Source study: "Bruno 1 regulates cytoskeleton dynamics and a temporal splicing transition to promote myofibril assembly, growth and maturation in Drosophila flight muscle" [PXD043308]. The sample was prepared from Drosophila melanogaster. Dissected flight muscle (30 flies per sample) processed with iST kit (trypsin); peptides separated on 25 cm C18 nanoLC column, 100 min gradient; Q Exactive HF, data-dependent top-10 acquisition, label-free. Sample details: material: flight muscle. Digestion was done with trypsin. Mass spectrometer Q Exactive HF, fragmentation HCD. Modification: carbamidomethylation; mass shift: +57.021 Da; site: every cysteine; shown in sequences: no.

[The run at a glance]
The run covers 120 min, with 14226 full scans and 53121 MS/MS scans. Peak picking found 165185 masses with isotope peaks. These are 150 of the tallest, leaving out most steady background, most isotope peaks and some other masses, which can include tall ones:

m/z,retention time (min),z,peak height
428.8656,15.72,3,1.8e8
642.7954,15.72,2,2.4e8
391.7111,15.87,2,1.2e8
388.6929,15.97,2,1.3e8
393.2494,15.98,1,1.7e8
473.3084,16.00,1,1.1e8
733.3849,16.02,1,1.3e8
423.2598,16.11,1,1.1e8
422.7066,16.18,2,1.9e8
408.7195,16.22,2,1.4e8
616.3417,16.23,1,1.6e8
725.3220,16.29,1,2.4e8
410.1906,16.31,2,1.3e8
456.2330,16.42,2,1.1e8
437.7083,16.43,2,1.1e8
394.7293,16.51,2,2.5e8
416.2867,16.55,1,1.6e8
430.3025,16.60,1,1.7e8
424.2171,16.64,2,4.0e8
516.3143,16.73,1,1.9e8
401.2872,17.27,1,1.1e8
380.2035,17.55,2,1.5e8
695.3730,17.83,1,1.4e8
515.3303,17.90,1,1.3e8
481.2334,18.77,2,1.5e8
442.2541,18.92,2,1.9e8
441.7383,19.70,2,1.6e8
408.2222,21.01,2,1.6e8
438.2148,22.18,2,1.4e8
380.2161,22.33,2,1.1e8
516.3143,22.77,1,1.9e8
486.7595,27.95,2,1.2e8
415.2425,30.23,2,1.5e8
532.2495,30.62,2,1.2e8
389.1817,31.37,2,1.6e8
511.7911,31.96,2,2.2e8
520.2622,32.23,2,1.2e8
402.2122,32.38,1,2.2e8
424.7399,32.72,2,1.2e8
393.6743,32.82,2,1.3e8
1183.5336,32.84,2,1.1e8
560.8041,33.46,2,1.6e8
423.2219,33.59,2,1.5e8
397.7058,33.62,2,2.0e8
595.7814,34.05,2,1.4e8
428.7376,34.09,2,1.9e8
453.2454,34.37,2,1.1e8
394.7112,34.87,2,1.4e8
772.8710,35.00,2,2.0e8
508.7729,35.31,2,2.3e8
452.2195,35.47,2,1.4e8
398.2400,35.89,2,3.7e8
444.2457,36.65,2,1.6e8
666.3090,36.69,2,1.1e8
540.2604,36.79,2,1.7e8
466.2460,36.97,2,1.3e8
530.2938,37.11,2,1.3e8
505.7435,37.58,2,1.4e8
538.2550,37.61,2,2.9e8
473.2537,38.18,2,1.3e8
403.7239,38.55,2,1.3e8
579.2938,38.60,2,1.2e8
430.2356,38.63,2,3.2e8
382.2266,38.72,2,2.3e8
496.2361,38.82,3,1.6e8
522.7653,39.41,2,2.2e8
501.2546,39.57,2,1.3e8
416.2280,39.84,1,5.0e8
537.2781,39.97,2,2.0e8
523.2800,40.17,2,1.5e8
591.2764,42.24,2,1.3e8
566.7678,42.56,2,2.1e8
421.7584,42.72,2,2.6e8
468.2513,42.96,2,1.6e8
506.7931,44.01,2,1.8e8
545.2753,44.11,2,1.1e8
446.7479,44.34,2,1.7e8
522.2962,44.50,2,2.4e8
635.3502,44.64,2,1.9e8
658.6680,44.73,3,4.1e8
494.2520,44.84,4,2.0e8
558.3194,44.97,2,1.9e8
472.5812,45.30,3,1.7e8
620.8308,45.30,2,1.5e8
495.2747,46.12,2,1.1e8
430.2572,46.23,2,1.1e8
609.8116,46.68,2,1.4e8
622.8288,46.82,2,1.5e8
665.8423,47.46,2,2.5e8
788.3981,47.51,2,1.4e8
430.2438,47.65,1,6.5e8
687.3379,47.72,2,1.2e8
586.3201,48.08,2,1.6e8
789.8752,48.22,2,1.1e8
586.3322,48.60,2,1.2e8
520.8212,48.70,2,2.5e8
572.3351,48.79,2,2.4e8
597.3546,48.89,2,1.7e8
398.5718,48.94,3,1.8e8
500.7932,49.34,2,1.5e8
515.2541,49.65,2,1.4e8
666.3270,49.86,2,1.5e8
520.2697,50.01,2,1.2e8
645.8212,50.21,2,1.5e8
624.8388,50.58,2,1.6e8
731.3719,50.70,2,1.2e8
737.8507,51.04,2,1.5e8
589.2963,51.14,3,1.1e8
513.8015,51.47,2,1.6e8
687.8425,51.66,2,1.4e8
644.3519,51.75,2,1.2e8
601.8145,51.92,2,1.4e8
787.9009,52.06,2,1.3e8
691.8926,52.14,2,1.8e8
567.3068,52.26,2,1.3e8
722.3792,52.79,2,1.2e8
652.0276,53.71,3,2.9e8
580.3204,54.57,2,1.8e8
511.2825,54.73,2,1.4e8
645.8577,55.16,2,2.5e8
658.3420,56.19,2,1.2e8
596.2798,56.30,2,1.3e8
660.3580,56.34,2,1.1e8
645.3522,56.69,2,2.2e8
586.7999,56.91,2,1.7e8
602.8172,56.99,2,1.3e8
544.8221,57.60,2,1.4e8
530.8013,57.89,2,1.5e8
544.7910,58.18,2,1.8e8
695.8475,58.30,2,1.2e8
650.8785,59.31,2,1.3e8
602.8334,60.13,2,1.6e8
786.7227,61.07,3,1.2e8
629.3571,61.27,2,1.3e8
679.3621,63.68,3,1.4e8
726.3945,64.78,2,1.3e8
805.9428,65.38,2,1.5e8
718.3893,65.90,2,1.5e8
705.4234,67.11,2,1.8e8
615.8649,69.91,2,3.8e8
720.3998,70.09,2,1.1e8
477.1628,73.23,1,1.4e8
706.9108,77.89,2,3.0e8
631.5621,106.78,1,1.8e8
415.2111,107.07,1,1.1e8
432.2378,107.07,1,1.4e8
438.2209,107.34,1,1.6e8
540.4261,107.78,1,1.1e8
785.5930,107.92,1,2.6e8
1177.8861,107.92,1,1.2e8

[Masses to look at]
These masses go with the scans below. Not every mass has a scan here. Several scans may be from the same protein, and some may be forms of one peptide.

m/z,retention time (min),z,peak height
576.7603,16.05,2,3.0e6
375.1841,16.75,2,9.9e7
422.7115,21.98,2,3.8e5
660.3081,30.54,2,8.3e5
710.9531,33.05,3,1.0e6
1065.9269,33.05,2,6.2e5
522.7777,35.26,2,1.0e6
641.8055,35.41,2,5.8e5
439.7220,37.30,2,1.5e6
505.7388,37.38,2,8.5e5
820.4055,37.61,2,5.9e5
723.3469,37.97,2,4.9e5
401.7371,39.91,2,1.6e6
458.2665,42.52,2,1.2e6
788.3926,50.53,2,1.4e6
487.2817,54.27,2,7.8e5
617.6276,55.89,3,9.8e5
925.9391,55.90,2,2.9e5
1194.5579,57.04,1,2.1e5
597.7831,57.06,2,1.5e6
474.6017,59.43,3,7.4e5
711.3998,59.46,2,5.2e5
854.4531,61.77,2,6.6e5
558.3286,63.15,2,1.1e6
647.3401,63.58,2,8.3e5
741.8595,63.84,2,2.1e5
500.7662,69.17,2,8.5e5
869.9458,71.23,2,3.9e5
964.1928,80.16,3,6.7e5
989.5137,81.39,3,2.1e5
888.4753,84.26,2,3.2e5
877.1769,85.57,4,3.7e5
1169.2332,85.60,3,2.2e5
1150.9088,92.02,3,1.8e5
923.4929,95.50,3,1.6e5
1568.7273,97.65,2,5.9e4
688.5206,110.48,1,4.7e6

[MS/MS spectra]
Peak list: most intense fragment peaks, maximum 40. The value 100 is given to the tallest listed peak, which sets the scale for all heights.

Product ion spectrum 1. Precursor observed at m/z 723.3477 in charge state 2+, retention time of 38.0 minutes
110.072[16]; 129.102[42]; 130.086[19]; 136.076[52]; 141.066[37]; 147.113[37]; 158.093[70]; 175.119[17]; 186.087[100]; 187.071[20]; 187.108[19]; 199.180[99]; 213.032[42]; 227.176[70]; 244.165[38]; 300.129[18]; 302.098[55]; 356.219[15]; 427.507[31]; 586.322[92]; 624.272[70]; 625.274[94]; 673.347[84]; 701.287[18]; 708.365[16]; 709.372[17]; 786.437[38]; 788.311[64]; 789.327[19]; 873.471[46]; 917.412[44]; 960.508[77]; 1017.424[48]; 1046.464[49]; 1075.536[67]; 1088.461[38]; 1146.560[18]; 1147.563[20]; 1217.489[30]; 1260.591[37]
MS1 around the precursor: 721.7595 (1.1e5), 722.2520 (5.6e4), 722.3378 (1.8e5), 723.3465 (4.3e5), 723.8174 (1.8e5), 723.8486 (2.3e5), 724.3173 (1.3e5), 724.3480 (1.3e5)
Possible peptides:
* NANADSSLSPDQVK 0.99
Protein: Syndapin, isoform C (Synd, A0A0B4KH28)
Peaks accounted for:
129.102: y1-18
130.086: y1-17
147.113: y1
158.093: a2
186.087: b2
300.129: b3
586.322: y5
673.347: y6
786.437: y7
873.471: y8
960.508: y9
1075.536: y10
1146.560: y11
1147.563: y11 isotope
1260.591: y12

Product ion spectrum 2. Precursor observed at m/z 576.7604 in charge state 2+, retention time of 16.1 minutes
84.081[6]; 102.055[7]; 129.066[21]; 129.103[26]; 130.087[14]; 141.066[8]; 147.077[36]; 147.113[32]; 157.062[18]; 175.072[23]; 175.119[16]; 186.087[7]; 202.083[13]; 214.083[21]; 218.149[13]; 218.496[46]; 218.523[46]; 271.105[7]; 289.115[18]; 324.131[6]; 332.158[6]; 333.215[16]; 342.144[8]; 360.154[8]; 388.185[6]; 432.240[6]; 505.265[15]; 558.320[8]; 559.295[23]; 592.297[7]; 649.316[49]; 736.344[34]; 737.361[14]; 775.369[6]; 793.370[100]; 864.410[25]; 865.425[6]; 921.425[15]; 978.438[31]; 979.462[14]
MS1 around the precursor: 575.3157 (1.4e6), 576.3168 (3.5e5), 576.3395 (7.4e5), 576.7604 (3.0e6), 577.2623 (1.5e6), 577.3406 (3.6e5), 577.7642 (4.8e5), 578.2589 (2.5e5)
Possible peptides:
* SSGGAGSGSGDSVK 0.99
Protein: Chromosomal protein D1 (D1, P22058)
Peaks accounted for:
84.081: imm K-17
129.066: int(GA)
129.103: y1-18
130.087: y1-17
147.077: a2
147.113: y1
157.062: b2-18
175.072: b2
186.087: int(GGA)
202.083: int(SGG)
214.083: b3-18
271.105: b4-18
289.115: b4
332.158: a5
333.215: y3
342.144: b5-18
360.154: b5
388.185: y9-18^2
505.265: y5
592.297: y6
649.316: y7
736.344: y8
775.369: y9-18
793.370: y9
864.410: y10
921.425: y11
978.438: y12

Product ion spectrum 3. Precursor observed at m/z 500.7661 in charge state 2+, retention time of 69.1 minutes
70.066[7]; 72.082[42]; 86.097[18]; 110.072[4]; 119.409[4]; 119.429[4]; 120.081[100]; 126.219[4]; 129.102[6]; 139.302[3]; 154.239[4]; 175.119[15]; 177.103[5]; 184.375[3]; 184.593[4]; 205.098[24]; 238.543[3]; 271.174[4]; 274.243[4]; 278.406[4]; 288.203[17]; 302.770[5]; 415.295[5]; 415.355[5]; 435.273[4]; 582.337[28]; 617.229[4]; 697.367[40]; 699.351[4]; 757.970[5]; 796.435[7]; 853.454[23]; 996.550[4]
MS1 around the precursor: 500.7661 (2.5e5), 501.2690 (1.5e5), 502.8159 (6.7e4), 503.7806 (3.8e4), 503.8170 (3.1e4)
Possible peptides:
* FGVDFFIR 0.99
Protein: Serine protease K12H4.7 (Dmel\CG9953, Q9VS02)
Peaks accounted for:
72.082: imm V
86.097: imm L/I
120.081: imm F
175.119: y1
177.103: a2
205.098: b2
271.174: y2-17
288.203: y2
435.273: y3
582.337: y4
697.367: y5
796.435: y6
853.454: y7

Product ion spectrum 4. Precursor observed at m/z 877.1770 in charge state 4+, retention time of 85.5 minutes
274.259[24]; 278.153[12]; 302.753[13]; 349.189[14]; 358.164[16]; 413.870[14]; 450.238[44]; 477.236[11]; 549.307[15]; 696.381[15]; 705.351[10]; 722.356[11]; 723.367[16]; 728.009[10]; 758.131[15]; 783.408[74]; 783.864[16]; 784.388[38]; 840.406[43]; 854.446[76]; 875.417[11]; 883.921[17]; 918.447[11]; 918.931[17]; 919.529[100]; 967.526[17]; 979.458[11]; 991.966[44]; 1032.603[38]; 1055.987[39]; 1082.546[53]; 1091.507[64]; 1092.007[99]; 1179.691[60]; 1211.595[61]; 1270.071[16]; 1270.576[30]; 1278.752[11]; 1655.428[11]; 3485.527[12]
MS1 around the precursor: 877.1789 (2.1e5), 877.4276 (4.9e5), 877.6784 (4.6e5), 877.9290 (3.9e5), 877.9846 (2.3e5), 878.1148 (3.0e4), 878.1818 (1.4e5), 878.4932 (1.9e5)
Possible peptides:
* SHPTADLSTENLHYLSSEQALEDLASFVTAMK 0.99
Protein: Serine protease K12H4.7 (Dmel\CG9953, Q9VS02)
Peaks accounted for:
278.153: y2
349.189: y3
358.164: int(LED)
450.238: y4
549.307: y5
696.381: y6
722.356: b7
728.009: b20^3
783.408: y7
783.864: b14^2
840.406: b15^2
854.446: y8
875.417: b16-17^2
883.921: b16^2
918.931: b17-17^2
967.526: y9
991.966: b18^2
1055.987: b19^2
1082.546: y10
1091.507: b20^2
1092.007: b20^2 isotope
1211.595: y11
1270.071: b23^2
1270.576: b23^2 isotope
Probably co-isolated: ISFEVFLPIYQAISK (2+), giving b4 477.236, b6 723.367, y8 919.529, y9 1032.603, y11 1278.752

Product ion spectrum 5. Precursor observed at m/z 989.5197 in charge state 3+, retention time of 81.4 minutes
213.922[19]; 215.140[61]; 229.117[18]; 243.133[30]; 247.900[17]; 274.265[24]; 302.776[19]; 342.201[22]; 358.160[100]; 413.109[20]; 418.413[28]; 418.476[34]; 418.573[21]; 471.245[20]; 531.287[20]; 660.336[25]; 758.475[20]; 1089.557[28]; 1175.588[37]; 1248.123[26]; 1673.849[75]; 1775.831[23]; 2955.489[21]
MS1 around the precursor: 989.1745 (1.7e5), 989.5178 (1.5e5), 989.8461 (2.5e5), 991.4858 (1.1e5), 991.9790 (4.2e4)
Possible peptides: no peptide assigned

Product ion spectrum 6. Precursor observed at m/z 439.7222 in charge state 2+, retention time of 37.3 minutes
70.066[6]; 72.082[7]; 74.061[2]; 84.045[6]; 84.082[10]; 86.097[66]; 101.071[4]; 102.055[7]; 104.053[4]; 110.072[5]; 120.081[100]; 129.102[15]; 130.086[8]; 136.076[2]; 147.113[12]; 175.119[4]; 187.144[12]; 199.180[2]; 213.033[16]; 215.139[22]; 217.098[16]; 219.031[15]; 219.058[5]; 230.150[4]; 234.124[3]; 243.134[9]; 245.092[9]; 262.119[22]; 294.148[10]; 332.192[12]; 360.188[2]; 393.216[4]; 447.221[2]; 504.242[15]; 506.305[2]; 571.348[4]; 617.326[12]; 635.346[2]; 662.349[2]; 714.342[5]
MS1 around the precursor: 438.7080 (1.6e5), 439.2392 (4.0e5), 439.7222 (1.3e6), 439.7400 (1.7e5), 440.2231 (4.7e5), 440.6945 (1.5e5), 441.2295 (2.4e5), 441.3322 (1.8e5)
Possible peptides:
* FNLGDGQK 0.99
Protein: Serine protease K12H4.7 (Dmel\CG9953, Q9VS02)
Peaks accounted for:
84.045: imm Q-17
84.082: imm K-17
86.097: imm L/I
101.071: imm Q
120.081: imm F
129.102: y1-18
130.086: y1-17
147.113: y1
234.124: a2
245.092: b2-17
262.119: b2
332.192: y3
447.221: y4
504.242: y5
617.326: y6
714.342: y7-17

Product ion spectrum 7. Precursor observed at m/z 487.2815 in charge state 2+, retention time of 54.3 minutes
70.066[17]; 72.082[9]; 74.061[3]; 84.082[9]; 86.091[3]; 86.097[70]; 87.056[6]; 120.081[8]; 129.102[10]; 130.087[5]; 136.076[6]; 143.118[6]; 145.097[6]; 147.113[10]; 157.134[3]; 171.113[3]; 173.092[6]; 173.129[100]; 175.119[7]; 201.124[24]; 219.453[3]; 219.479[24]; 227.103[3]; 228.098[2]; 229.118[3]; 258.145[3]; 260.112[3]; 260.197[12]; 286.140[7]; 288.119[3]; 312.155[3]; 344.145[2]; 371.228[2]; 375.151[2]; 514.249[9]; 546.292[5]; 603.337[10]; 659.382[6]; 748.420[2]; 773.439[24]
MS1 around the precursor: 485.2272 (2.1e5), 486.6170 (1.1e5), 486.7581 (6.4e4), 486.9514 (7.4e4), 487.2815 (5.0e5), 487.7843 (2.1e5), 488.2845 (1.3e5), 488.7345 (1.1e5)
Possible peptides:
* SLGIDVEIK 0.80
* none of these 0.20
Protein: Uncharacterized protein, isoform D (Dmel\CG18135, Q86BI9), if the peptide is right
Peaks accounted for:
72.082: imm V
84.082: imm K-17
86.097: imm L/I
129.102: y1-18
130.087: y1-17
143.118: int(LG-28)
147.113: y1
171.113: int(LG)
173.129: a2
201.124: b2
229.118: int(ID)
258.145: b3
260.197: y2
286.140: int(GID)
344.145: int(DVE)
371.228: b4
603.337: y5
773.439: y7

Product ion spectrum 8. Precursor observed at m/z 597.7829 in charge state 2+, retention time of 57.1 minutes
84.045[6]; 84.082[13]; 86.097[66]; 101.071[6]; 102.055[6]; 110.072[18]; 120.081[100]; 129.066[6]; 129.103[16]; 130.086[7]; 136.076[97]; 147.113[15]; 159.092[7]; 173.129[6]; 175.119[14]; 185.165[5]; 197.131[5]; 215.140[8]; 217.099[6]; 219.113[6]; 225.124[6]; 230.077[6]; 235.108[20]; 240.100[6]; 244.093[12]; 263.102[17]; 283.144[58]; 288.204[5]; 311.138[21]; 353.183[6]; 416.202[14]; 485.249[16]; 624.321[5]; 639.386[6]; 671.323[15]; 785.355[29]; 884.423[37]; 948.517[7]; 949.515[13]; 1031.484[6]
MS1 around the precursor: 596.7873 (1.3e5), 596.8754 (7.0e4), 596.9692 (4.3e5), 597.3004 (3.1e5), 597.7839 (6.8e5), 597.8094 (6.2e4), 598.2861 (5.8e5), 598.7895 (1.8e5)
Possible peptides:
* YFVNADFYR 0.99
Protein: Serine protease K12H4.7 (Dmel\CG9953, Q9VS02)
Peaks accounted for:
120.081: imm F
136.076: imm Y
175.119: y1
235.108: int(DF-28)
263.102: int(DF)
283.144: a2
311.138: b2
485.249: y3
785.355: y6
884.423: y7
1031.484: y8

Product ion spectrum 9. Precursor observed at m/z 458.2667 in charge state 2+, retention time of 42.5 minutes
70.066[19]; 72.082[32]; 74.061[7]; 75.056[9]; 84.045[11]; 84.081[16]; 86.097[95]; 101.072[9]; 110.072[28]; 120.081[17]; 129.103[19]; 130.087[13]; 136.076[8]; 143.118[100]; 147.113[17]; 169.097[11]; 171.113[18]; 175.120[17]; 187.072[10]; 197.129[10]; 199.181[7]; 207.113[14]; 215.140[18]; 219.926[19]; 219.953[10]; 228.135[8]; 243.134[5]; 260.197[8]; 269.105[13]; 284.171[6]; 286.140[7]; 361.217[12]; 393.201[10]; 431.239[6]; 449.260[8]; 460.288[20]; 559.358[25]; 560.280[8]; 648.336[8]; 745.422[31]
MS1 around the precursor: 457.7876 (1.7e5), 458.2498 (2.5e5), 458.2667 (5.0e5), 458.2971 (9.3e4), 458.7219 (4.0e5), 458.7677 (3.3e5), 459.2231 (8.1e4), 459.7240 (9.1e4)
Possible peptides:
* GIGEVVVSR 0.99
Protein: Sideroflexin-2 (Sfxn2, Q9VVW3)
Peaks accounted for:
72.082: imm V
84.045: imm E-18
86.097: imm L/I
143.118: a2
171.113: b2
175.120: y1
187.072: int(GE)
228.135: b3
286.140: int(GEV)
361.217: y3
449.260: precursor-18^2
460.288: y4
559.358: y5
745.422: y7

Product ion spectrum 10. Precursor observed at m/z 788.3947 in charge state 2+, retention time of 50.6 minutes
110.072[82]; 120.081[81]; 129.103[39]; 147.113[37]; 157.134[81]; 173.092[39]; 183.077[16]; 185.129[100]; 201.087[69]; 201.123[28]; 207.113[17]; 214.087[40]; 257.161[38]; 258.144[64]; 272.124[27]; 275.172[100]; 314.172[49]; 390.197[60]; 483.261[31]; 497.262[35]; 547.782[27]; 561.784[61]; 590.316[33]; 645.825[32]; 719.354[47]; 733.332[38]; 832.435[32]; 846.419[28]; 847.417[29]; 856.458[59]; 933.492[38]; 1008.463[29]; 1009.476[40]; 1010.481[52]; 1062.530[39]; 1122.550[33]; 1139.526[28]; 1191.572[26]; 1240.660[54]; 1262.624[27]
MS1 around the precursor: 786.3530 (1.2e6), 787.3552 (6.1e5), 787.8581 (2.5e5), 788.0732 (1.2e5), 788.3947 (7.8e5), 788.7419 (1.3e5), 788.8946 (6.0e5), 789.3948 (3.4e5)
Possible peptides: none found

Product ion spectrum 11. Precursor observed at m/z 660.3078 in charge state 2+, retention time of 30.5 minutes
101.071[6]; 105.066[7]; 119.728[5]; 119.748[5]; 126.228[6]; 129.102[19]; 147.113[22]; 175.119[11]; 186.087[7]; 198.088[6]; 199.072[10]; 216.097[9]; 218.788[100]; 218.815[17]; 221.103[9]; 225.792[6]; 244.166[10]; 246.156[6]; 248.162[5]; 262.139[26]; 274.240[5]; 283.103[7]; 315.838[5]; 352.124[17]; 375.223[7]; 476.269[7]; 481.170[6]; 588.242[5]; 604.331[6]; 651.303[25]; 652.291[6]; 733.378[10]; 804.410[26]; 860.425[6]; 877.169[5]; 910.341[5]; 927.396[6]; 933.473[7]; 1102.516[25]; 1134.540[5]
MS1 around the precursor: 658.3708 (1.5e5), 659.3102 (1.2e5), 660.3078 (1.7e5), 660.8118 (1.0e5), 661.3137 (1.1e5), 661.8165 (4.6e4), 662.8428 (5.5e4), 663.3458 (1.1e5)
Possible peptides:
* QGGGSEAEQTIDK 0.99
Protein: Uncharacterized protein, isoform D (Dmel\CG18135, Q86BI9)
Peaks accounted for:
101.071: a1
129.102: y1-18
147.113: y1
186.087: b2
262.139: y2
283.103: b4-17
375.223: y3
476.269: y4
604.331: y5
651.303: precursor-18^2
733.378: y6
804.410: y7
927.396: b10-18
1134.540: y11

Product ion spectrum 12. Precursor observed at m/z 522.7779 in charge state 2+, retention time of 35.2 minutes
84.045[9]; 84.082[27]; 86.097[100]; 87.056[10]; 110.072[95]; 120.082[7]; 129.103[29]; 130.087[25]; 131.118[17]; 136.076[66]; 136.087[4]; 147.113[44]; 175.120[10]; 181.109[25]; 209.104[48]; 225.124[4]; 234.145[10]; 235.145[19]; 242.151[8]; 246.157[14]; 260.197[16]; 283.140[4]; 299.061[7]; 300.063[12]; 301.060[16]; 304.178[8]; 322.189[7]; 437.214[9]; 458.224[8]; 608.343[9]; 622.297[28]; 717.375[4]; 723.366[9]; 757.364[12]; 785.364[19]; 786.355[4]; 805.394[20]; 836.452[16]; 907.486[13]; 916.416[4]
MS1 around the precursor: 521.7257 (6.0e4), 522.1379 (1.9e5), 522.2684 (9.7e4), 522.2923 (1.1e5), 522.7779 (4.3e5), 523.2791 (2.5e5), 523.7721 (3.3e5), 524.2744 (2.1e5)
Possible peptides:
* HAIDQGYIK 0.99
Protein: LD10016p (Dmel\CG2004, Q9W3C3)
Peaks accounted for:
84.045: imm Q-17
84.082: imm K-17
86.097: imm L/I
110.072: imm H
129.103: y1-18
130.087: y1-17
136.076: imm Y
147.113: y1
181.109: a2
209.104: b2
260.197: y2
283.140: b5^2
304.178: b3-18
322.189: b3
437.214: b4
608.343: y5
622.297: b6
723.366: y6
757.364: a7
785.364: b7
836.452: y7
907.486: y8

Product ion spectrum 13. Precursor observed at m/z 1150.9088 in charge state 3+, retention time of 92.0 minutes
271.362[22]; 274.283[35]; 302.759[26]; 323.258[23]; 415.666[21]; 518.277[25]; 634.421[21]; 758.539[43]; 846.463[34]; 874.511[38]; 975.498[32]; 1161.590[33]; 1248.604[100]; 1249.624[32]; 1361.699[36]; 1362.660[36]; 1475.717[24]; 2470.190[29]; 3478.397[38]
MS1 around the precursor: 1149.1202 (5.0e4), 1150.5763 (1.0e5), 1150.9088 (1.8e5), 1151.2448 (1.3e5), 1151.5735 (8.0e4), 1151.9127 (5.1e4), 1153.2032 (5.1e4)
Possible peptides:
* AYLESAQDLIQDLGGNAESIISWESLQEELK isolated at M+1 0.55
* none of these 0.45
Protein: LD10016p (Dmel\CG2004, Q9W3C3), if the peptide is right
Peaks accounted for:
518.277: y4
846.463: y7
975.498: y8
1161.590: y9
1248.604: y10
1361.699: y11

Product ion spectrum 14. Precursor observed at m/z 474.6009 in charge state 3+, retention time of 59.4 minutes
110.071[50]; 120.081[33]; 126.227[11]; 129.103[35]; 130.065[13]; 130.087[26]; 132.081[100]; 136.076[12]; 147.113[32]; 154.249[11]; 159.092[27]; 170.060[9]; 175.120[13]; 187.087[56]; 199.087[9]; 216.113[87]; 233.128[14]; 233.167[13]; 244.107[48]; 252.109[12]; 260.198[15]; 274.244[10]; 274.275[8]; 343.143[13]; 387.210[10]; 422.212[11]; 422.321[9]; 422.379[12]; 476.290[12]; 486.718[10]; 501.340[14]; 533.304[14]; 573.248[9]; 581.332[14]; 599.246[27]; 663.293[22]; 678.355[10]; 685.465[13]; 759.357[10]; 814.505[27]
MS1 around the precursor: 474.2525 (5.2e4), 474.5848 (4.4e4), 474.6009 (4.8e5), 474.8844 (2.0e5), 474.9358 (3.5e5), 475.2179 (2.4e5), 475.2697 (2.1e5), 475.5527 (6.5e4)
Possible peptides:
* GWLNHEAILQLK 0.99
Protein: Uncharacterized protein, isoform D (Dmel\CG18135, Q86BI9)
Peaks accounted for:
110.071: imm H
129.103: y1-18
130.087: y1-17
147.113: y1
159.092: imm W
216.113: a2
244.107: b2
252.109: int(NH)
260.198: y2
476.290: y8^2
501.340: y4
533.304: y9^2
581.332: y10-17^2
685.465: y6
814.505: y7

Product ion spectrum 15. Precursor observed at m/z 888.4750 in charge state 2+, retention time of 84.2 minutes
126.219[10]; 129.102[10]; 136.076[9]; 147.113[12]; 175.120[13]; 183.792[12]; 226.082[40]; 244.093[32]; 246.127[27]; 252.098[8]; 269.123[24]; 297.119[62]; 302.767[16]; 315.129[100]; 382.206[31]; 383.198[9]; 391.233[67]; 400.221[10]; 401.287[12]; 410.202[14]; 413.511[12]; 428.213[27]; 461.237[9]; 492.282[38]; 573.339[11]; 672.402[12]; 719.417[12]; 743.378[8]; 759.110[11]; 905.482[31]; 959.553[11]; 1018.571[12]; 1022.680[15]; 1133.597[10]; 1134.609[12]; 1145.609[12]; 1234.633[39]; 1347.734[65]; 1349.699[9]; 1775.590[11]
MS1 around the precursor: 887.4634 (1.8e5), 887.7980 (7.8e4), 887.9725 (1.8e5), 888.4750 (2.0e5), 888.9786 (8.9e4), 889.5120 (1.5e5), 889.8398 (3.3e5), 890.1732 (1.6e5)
Possible peptides:
* ENAILTDIWNITPFK isolated at M+1 0.99
Protein: LD10016p (Dmel\CG2004, Q9W3C3)
Peaks accounted for:
129.102: y1-18
147.113: y1
226.082: b2-18
244.093: b2
297.119: b3-18
315.129: b3
391.233: y3
400.221: a4
410.202: b4-18
428.213: b4
492.282: y4
719.417: y6
905.482: y7
1018.571: y8
1133.597: y9
1134.609: y9 isotope
1234.633: y10
1347.734: y11

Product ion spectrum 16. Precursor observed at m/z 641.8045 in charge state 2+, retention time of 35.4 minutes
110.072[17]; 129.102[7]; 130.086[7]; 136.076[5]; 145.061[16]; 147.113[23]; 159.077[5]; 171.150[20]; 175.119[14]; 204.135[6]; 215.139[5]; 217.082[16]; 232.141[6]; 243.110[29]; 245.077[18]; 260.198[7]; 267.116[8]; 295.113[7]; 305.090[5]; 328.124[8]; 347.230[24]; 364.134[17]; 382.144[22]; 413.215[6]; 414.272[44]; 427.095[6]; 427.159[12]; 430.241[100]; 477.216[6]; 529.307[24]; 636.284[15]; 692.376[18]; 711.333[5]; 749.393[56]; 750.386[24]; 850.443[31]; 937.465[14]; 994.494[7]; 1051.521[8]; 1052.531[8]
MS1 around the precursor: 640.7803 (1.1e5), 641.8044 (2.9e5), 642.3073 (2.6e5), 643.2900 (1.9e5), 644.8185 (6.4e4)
Possible peptides:
* SGSGGSTGYVPTGR 0.99
Protein: Chromosomal protein D1 (D1, P22058)
Peaks accounted for:
136.076: imm Y
145.061: b2
159.077: int(TG)
175.119: y1
232.141: y2
328.124: b5-18
413.215: y4-17
430.241: y4
529.307: y5
692.376: y6
749.393: y7
850.443: y8
937.465: y9
994.494: y10
1051.521: y11
1052.531: y11 isotope

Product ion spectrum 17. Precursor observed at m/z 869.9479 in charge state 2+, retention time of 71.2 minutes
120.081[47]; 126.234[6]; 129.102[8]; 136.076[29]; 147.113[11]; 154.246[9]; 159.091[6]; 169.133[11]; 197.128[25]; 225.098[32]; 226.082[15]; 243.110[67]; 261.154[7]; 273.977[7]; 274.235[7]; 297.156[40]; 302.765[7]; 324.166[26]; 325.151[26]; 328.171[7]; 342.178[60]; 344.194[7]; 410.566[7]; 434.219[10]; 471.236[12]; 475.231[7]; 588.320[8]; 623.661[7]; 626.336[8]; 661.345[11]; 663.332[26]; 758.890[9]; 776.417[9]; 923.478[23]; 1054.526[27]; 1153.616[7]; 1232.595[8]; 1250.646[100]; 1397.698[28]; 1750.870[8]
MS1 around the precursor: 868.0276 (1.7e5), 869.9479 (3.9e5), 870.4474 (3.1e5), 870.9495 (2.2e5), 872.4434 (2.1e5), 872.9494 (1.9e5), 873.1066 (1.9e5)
Possible peptides:
* QNVFPVMFLTQGETK 0.99
Protein: Uncharacterized protein, isoform D (Dmel\CG18135, Q86BI9)
Peaks accounted for:
120.081: imm F
129.102: y1-18
147.113: y1
169.133: int(PV-28)
197.128: int(PV)
225.098: b2-18
226.082: b2-17
243.110: b2
324.166: b3-18
325.151: b3-17
328.171: int(PVM)
342.178: b3
471.236: b4-18
588.320: int(PVMFL)
663.332: y6
776.417: y7
923.478: y8
1054.526: y9
1250.646: y11

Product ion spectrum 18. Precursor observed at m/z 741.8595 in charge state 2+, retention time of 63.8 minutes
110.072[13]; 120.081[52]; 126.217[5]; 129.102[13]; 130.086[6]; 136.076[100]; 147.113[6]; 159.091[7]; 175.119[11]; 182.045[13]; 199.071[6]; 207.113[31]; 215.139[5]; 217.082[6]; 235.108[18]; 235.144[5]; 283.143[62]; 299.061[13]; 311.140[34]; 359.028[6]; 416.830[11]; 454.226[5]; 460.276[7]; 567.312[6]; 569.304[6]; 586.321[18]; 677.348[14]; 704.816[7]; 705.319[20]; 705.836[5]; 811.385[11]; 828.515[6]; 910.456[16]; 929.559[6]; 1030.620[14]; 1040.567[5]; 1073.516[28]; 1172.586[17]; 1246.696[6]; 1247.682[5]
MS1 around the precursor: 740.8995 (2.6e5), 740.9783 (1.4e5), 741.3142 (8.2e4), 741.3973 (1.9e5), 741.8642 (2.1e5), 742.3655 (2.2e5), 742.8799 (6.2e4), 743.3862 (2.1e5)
Possible peptides:
* YFVYVEDLSGYK 0.99
Protein: Uncharacterized protein, isoform D (Dmel\CG18135, Q86BI9)
Peaks accounted for:
120.081: imm F
129.102: y1-18
130.086: y1-17
136.076: imm Y
147.113: y1
283.143: a2
311.140: b2
454.226: y4
567.312: y5
811.385: y7
910.456: y8
1073.516: y9
1172.586: y10
Probably co-isolated: YASETTAALIAELK (2+), giving b2 235.108, y4 460.276, y8 828.515, y10 1030.620, y12 1246.696

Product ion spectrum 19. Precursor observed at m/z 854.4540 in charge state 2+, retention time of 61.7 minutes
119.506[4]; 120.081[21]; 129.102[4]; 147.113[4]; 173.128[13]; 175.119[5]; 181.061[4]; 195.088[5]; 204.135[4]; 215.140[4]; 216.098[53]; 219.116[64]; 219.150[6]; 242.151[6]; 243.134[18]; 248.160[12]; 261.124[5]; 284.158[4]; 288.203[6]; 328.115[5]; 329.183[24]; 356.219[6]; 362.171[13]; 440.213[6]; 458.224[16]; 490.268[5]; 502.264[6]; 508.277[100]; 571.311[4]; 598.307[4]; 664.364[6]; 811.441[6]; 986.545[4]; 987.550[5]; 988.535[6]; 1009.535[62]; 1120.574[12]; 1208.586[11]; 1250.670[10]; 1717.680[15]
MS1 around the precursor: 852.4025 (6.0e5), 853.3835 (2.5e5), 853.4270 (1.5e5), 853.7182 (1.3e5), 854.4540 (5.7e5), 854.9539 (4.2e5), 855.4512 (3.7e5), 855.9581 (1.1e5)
Possible peptides:
* SQLELQPTFGVPYTK 0.99
Protein: Uncharacterized protein, isoform D (Dmel\CG18135, Q86BI9)
Peaks accounted for:
120.081: imm F
129.102: y1-18
147.113: y1
215.140: int(LE-28)
216.098: b2
242.151: int(QL)
243.134: int(LE)
248.160: y2
261.124: int(PY)
329.183: b3
356.219: int(LEL)
362.171: int(PYT)
440.213: b4-18
458.224: b4
490.268: y4-18
502.264: int(PTFGV)
508.277: y4
571.311: b5
664.364: y6
811.441: y7
1009.535: y9
1120.574: y10-17
1250.670: y11

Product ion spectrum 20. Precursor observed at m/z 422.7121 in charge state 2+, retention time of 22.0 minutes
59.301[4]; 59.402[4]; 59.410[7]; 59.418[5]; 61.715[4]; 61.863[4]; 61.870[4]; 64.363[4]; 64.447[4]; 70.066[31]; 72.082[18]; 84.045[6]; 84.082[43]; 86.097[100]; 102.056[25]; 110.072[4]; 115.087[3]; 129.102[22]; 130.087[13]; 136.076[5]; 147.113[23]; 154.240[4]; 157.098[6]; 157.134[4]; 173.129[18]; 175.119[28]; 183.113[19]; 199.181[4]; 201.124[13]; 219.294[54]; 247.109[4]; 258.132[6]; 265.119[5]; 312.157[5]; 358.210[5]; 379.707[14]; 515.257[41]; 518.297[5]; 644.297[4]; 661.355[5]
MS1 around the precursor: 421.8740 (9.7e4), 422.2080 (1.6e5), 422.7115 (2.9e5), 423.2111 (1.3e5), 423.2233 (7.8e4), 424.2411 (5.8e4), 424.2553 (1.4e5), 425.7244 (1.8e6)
Possible peptides:
* LSEPQDR 0.75
* none of these 0.25
Protein: Disks large 1 tumor suppressor protein (dlg1, P31007), if the peptide is right
Peaks accounted for:
70.066: imm P
84.045: imm E-18
86.097: imm L/I
102.056: imm E
173.129: a2
175.119: y1
183.113: b2-18
201.124: b2
258.132: y4^2
312.157: b3-18
515.257: y4
644.297: y5

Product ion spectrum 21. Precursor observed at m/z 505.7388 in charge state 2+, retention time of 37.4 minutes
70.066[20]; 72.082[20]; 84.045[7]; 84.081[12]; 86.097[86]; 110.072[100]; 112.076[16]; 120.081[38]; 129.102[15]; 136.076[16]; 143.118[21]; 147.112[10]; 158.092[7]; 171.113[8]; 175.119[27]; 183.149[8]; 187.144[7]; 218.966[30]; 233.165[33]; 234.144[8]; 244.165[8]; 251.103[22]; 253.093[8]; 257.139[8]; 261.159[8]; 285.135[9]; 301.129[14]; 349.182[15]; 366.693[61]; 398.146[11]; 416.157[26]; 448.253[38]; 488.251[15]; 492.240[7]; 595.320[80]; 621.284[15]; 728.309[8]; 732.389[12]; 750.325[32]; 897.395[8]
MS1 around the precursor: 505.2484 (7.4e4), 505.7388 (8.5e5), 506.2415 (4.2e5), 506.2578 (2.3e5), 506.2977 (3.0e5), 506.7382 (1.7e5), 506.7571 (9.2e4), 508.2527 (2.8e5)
Possible peptides:
* DYHFVSSR 0.90
Protein: Disks large 1 tumor suppressor protein (dlg1, P31007)
Peaks accounted for:
72.082: imm V
110.072: imm H
120.081: imm F
136.076: imm Y
158.092: y1-17
175.119: y1
251.103: a2
257.139: int(HF-28)
285.135: int(HF)
301.129: int(YH)
349.182: y3
366.693: y6^2
398.146: b3-18
416.157: b3
448.253: y4
595.320: y5

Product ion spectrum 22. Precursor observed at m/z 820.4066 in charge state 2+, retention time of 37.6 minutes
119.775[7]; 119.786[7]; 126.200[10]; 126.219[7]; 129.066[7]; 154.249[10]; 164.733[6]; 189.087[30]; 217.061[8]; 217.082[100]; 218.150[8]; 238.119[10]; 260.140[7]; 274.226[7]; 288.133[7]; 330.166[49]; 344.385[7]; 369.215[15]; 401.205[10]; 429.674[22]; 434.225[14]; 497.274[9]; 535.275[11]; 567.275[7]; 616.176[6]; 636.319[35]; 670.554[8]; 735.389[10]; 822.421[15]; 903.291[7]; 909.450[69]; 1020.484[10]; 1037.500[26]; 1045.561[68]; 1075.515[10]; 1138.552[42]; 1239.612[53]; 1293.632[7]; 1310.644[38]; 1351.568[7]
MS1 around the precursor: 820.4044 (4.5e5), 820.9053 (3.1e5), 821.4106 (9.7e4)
Possible peptides:
* SEIATTQSSVTTSEAK 0.99
Protein: Syndapin, isoform C (Synd, A0A0B4KH28)
Peaks accounted for:
189.087: a2
217.082: b2
218.150: y2
330.166: b3
401.205: b4
434.225: y4
535.275: y5
636.319: y6
735.389: y7
822.421: y8
909.450: y9
1020.484: y10-17
1138.552: y11
1239.612: y12
1310.644: y13

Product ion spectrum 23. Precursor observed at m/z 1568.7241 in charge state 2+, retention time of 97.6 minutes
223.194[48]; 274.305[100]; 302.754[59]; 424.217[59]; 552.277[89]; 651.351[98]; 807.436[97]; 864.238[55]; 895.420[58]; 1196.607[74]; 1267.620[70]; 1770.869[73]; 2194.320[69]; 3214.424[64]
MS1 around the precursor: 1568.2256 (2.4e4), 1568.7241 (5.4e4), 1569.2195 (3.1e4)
Possible peptides:
* DSIENDLDMANFFENLAGNFAGVVQYNK isolated at M+1 0.85
* none of these 0.15
Protein: Serine protease K12H4.7 (Dmel\CG9953, Q9VS02)
Peaks accounted for:
424.217: y3
552.277: y4
651.351: y5
807.436: y7
1196.607: y11
1267.620: y12
1770.869: y16

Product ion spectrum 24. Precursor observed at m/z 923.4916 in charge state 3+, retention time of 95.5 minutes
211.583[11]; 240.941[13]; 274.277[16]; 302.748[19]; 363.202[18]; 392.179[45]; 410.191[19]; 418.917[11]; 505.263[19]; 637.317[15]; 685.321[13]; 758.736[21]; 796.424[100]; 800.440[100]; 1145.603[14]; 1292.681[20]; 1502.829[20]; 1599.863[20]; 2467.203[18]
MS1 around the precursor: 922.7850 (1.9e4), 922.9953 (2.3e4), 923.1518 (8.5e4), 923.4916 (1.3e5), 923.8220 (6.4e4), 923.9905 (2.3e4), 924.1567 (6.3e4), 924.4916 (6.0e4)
Possible peptides:
* YETVATNFLQPPLFDDLINLVSTR isolated at M+2 0.55
* none of these 0.45
Protein: LD10016p (Dmel\CG2004, Q9W3C3), if the peptide is right
Peaks accounted for:
363.202: y3
685.321: int(PPLFDD)
800.440: y14^2
1145.603: y10
1292.681: y11
1502.829: y13
1599.863: y14

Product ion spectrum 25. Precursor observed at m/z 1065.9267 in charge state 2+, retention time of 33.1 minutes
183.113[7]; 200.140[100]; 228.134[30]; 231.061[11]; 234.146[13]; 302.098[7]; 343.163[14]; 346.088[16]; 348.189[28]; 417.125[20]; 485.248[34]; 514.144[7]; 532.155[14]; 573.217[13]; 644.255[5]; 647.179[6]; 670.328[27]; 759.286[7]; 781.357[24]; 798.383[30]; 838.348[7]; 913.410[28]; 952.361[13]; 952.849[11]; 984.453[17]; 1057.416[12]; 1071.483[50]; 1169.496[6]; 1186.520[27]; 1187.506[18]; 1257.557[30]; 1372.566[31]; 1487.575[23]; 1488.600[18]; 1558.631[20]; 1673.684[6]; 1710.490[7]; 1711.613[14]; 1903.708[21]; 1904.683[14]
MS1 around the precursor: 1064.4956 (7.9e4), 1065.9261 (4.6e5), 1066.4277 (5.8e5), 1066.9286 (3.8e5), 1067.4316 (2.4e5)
Possible peptides:
* NIDDDADDADSADQGQHNSK 0.99
Protein: Chromosomal protein D1 (D1, P22058)
Peaks accounted for:
200.140: a2
228.134: b2
231.061: int(DD)
234.146: y2
302.098: int(DDA)
343.163: b3
346.088: int(DDD)
348.189: y3
417.125: int(DDDA)
485.248: y4
573.217: b5
644.255: b6
670.328: y6
759.286: b7
781.357: y7-17
798.383: y7
913.410: y8
952.361: y18^2
984.453: y9
1057.416: precursor-17^2
1071.483: y10
1169.496: y11-17
1186.520: y11
1257.557: y12
1372.566: y13
1487.575: y14
1558.631: y15
1673.684: y16
1903.708: y18

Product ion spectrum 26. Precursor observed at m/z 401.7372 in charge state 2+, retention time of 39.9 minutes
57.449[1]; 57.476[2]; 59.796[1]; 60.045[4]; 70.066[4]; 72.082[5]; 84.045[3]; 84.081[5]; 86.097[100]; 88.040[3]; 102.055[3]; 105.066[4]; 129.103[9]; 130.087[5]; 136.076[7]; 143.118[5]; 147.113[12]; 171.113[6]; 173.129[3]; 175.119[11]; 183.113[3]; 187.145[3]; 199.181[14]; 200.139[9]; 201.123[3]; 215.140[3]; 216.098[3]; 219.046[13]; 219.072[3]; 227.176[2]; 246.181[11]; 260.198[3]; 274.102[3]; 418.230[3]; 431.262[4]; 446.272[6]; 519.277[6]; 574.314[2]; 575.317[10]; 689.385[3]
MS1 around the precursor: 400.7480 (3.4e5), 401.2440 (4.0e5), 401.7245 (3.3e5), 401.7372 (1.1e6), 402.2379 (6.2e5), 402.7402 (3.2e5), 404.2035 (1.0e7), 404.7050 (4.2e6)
Possible peptides:
* LGLTGDVK 0.99
Protein: Uncharacterized protein, isoform D (Dmel\CG18135, Q86BI9)
Peaks accounted for:
72.082: imm V
84.081: imm K-17
86.097: imm L/I
88.040: imm D
129.103: y1-18
130.087: y1-17
143.118: a2
147.113: y1
171.113: b2
187.145: int(LT-28)
215.140: int(LT)
246.181: y2
274.102: int(TGD)
418.230: y4
519.277: y5
689.385: y7

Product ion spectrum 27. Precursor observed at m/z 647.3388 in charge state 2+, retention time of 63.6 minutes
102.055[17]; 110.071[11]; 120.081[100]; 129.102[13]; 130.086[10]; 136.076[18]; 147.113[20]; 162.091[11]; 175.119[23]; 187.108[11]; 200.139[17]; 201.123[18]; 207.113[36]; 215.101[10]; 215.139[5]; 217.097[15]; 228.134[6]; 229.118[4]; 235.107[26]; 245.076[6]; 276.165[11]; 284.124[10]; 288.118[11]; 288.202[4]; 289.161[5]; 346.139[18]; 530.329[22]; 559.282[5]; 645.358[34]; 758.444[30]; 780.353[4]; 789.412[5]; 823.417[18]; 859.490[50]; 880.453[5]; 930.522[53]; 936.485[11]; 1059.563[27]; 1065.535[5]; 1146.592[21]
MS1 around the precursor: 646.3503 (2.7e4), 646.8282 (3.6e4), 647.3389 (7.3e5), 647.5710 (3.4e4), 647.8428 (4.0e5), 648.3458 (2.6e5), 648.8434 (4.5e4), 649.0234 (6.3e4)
Possible peptides:
* FSEATLDEIIR 0.99
Protein: LD10016p (Dmel\CG2004, Q9W3C3)
Peaks accounted for:
102.055: imm E
120.081: imm F
175.119: y1
201.123: int(LD-28)
207.113: a2
215.139: int(TL)
217.097: b2-18
229.118: int(LD)
235.107: b2
245.076: int(DE)
288.118: int(SEA)
288.202: y2
346.139: b3-18
530.329: y4
645.358: y5
758.444: y6
859.490: y7
930.522: y8
1059.563: y9
1146.592: y10

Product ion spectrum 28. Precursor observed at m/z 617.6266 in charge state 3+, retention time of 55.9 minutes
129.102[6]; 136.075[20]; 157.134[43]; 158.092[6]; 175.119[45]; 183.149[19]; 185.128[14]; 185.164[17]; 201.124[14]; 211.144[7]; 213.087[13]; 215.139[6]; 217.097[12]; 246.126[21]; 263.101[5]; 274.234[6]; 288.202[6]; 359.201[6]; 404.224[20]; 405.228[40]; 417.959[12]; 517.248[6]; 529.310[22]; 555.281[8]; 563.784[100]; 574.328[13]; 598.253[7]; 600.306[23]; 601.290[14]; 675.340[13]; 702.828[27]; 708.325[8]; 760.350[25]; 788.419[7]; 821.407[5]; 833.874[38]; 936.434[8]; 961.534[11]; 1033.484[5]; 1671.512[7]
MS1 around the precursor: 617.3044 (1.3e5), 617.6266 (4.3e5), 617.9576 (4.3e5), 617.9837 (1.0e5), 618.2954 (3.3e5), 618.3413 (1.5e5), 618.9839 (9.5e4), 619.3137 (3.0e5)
Possible peptides:
* ALFDYDPNRDDGLPSR 0.90
Protein: Disks large 1 tumor suppressor protein (dlg1, P31007)
Peaks accounted for:
136.075: imm Y
157.134: a2
158.092: y1-17
175.119: y1
183.149: int(LP-28)
185.128: b2
211.144: int(LP)
213.087: int(DP)
263.101: int(FD)
359.201: y3
529.310: y5
563.784: y10^2
702.828: y12^2
760.350: y13^2
833.874: y14^2

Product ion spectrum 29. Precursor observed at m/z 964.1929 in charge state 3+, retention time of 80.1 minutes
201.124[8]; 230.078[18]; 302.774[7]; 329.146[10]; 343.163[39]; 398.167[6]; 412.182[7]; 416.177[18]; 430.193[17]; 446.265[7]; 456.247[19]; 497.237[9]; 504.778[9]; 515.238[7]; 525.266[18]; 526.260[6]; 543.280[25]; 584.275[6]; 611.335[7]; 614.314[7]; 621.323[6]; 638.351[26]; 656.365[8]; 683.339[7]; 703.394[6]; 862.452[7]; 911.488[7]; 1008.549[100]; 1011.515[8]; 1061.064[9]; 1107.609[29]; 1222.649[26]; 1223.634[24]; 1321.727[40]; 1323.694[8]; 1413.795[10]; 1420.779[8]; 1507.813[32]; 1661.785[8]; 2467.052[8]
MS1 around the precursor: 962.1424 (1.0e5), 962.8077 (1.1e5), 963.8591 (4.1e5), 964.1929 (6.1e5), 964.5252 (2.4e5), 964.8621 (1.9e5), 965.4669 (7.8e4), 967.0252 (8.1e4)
Possible peptides:
* LSINDIIVSVNDVSVVDVPHASAVDALK isolated at M+1 0.99
Protein: Disks large 1 tumor suppressor protein (dlg1, P31007)
Peaks accounted for:
201.124: b2
230.078: int(ND)
329.146: int(VND)
343.163: int(IND)
416.177: int(SVND)
430.193: int(SIND)
446.265: y4
456.247: y9^2
504.778: y10^2
525.266: b5-18
526.260: b5-17
543.280: b5
638.351: b6-18
656.365: b6
703.394: y7
911.488: y9
1008.549: y10
1011.515: y20^2
1061.064: y21^2
1107.609: y11
1222.649: y12
1321.727: y13
1420.779: y14
1507.813: y15

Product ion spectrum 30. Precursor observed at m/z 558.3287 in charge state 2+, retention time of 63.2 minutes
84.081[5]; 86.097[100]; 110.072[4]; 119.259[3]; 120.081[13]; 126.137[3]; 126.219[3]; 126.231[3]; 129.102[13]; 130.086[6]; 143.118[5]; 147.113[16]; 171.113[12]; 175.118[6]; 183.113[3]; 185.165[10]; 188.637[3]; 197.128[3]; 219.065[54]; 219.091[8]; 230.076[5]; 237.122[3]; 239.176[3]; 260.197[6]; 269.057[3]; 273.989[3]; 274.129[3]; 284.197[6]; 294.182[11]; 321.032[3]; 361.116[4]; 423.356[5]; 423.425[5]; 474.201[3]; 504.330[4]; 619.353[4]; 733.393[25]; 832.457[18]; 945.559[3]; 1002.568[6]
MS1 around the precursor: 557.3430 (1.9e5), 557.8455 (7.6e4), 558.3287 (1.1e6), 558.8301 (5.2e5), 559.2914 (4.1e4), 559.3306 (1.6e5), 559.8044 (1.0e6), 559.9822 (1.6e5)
Possible peptides:
* LGLVNDMLLK 0.99
Protein: Serine protease K12H4.7 (Dmel\CG9953, Q9VS02)
Peaks accounted for:
84.081: imm K-17
86.097: imm L/I
129.102: y1-18
130.086: y1-17
143.118: a2
147.113: y1
171.113: b2
230.076: int(ND)
260.197: y2
284.197: b3
361.116: int(NDM)
474.201: int(NDML)
504.330: y4
619.353: y5
733.393: y6
832.457: y7
945.559: y8
1002.568: y9

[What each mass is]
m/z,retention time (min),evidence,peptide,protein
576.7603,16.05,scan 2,SSGGAGSGSGDSVK,D1
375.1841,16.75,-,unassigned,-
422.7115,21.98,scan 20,LSEPQDR (uncertain),"dlg1, if the peptide is right"
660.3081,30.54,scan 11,QGGGSEAEQTIDK,"Uncharacterized protein, isoform D (Q86BI9)"
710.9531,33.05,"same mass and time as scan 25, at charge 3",NIDDDADDADSADQGQHNSK,D1
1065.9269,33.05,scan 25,NIDDDADDADSADQGQHNSK,D1
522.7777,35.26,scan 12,HAIDQGYIK,LD10016p (Q9W3C3)
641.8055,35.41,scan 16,SGSGGSTGYVPTGR,D1
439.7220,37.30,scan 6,FNLGDGQK,Serine protease K12H4.7 (Q9VS02)
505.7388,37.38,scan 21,DYHFVSSR,dlg1
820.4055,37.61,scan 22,SEIATTQSSVTTSEAK,Synd
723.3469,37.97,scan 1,NANADSSLSPDQVK,Synd
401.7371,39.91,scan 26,LGLTGDVK,"Uncharacterized protein, isoform D (Q86BI9)"
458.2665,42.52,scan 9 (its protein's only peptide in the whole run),GIGEVVVSR,Sfxn2 (rests on one peptide)
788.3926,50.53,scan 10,unassigned,-
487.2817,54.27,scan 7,SLGIDVEIK (uncertain),"Uncharacterized protein, isoform D (Q86BI9), if the peptide is right"
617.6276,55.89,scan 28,ALFDYDPNRDDGLPSR,dlg1
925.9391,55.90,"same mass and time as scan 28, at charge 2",ALFDYDPNRDDGLPSR,dlg1
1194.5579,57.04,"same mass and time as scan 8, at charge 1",YFVNADFYR,Serine protease K12H4.7 (Q9VS02)
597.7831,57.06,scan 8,YFVNADFYR,Serine protease K12H4.7 (Q9VS02)
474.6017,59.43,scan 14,GWLNHEAILQLK,"Uncharacterized protein, isoform D (Q86BI9)"
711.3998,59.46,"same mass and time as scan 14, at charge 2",GWLNHEAILQLK,"Uncharacterized protein, isoform D (Q86BI9)"
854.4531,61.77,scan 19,SQLELQPTFGVPYTK,"Uncharacterized protein, isoform D (Q86BI9)"
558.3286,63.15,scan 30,LGLVNDMLLK,Serine protease K12H4.7 (Q9VS02)
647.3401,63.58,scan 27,FSEATLDEIIR,LD10016p (Q9W3C3)
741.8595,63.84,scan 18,YFVYVEDLSGYK,"Uncharacterized protein, isoform D (Q86BI9)"
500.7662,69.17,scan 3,FGVDFFIR,Serine protease K12H4.7 (Q9VS02)
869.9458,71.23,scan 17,QNVFPVMFLTQGETK,"Uncharacterized protein, isoform D (Q86BI9)"
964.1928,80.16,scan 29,LSINDIIVSVNDVSVVDVPHASAVDALK isolated at M+1,dlg1
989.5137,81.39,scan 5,unassigned,-
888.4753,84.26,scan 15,ENAILTDIWNITPFK isolated at M+1,LD10016p (Q9W3C3)
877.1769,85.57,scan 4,SHPTADLSTENLHYLSSEQALEDLASFVTAMK,Serine protease K12H4.7 (Q9VS02)
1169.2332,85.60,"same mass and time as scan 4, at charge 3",SHPTADLSTENLHYLSSEQALEDLASFVTAMK,Serine protease K12H4.7 (Q9VS02)
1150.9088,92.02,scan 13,AYLESAQDLIQDLGGNAESIISWESLQEELK isolated at M+1 (uncertain),"LD10016p (Q9W3C3), if the peptide is right"
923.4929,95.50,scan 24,YETVATNFLQPPLFDDLINLVSTR isolated at M+2 (uncertain),"LD10016p (Q9W3C3), if the peptide is right"
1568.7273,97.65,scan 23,DSIENDLDMANFFENLAGNFAGVVQYNK isolated at M+1,Serine protease K12H4.7 (Q9VS02)
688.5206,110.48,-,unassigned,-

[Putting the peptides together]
- Scans 1 and 22: 2 peptides of Syndapin, isoform C (Synd, A0A0B4KH28). These scans cover residues 173-186 and 364-379 of its 495 residues.
- Scans 2, 16 and 25: 3 peptides of Chromosomal protein D1 (D1, P22058). These scans cover residues 101-114, 206-219 and 289-308 of its 355 residues.
- Scans 3, 4, 6, 8, 23 and 30: 6 peptides of Serine protease K12H4.7 (Dmel\CG9953, Q9VS02). These scans cover residues 78-86, 135-166, 169-176, 270-297, 326-335 and 394-401 of its 508 residues.
- Scans 11, 14, 17, 18, 19 and 26: 6 peptides of Uncharacterized protein, isoform D (Dmel\CG18135, Q86BI9). These scans cover residues 187-194, 231-242, 286-297, 342-356, 596-608 and 645-659 of its 770 residues. Scan 7 may belong here too.
- Scans 12, 15 and 27: 3 peptides of LD10016p (Dmel\CG2004, Q9W3C3). These scans cover residues 14-24, 389-403 and 417-425 of its 425 residues. Scans 13 and 24 may belong here too.
- Scans 21, 28 and 29: 3 peptides of Disks large 1 tumor suppressor protein (dlg1, P31007). These scans cover residues 262-289, 627-642 and 825-832 of its 970 residues. Scan 20 may belong here too.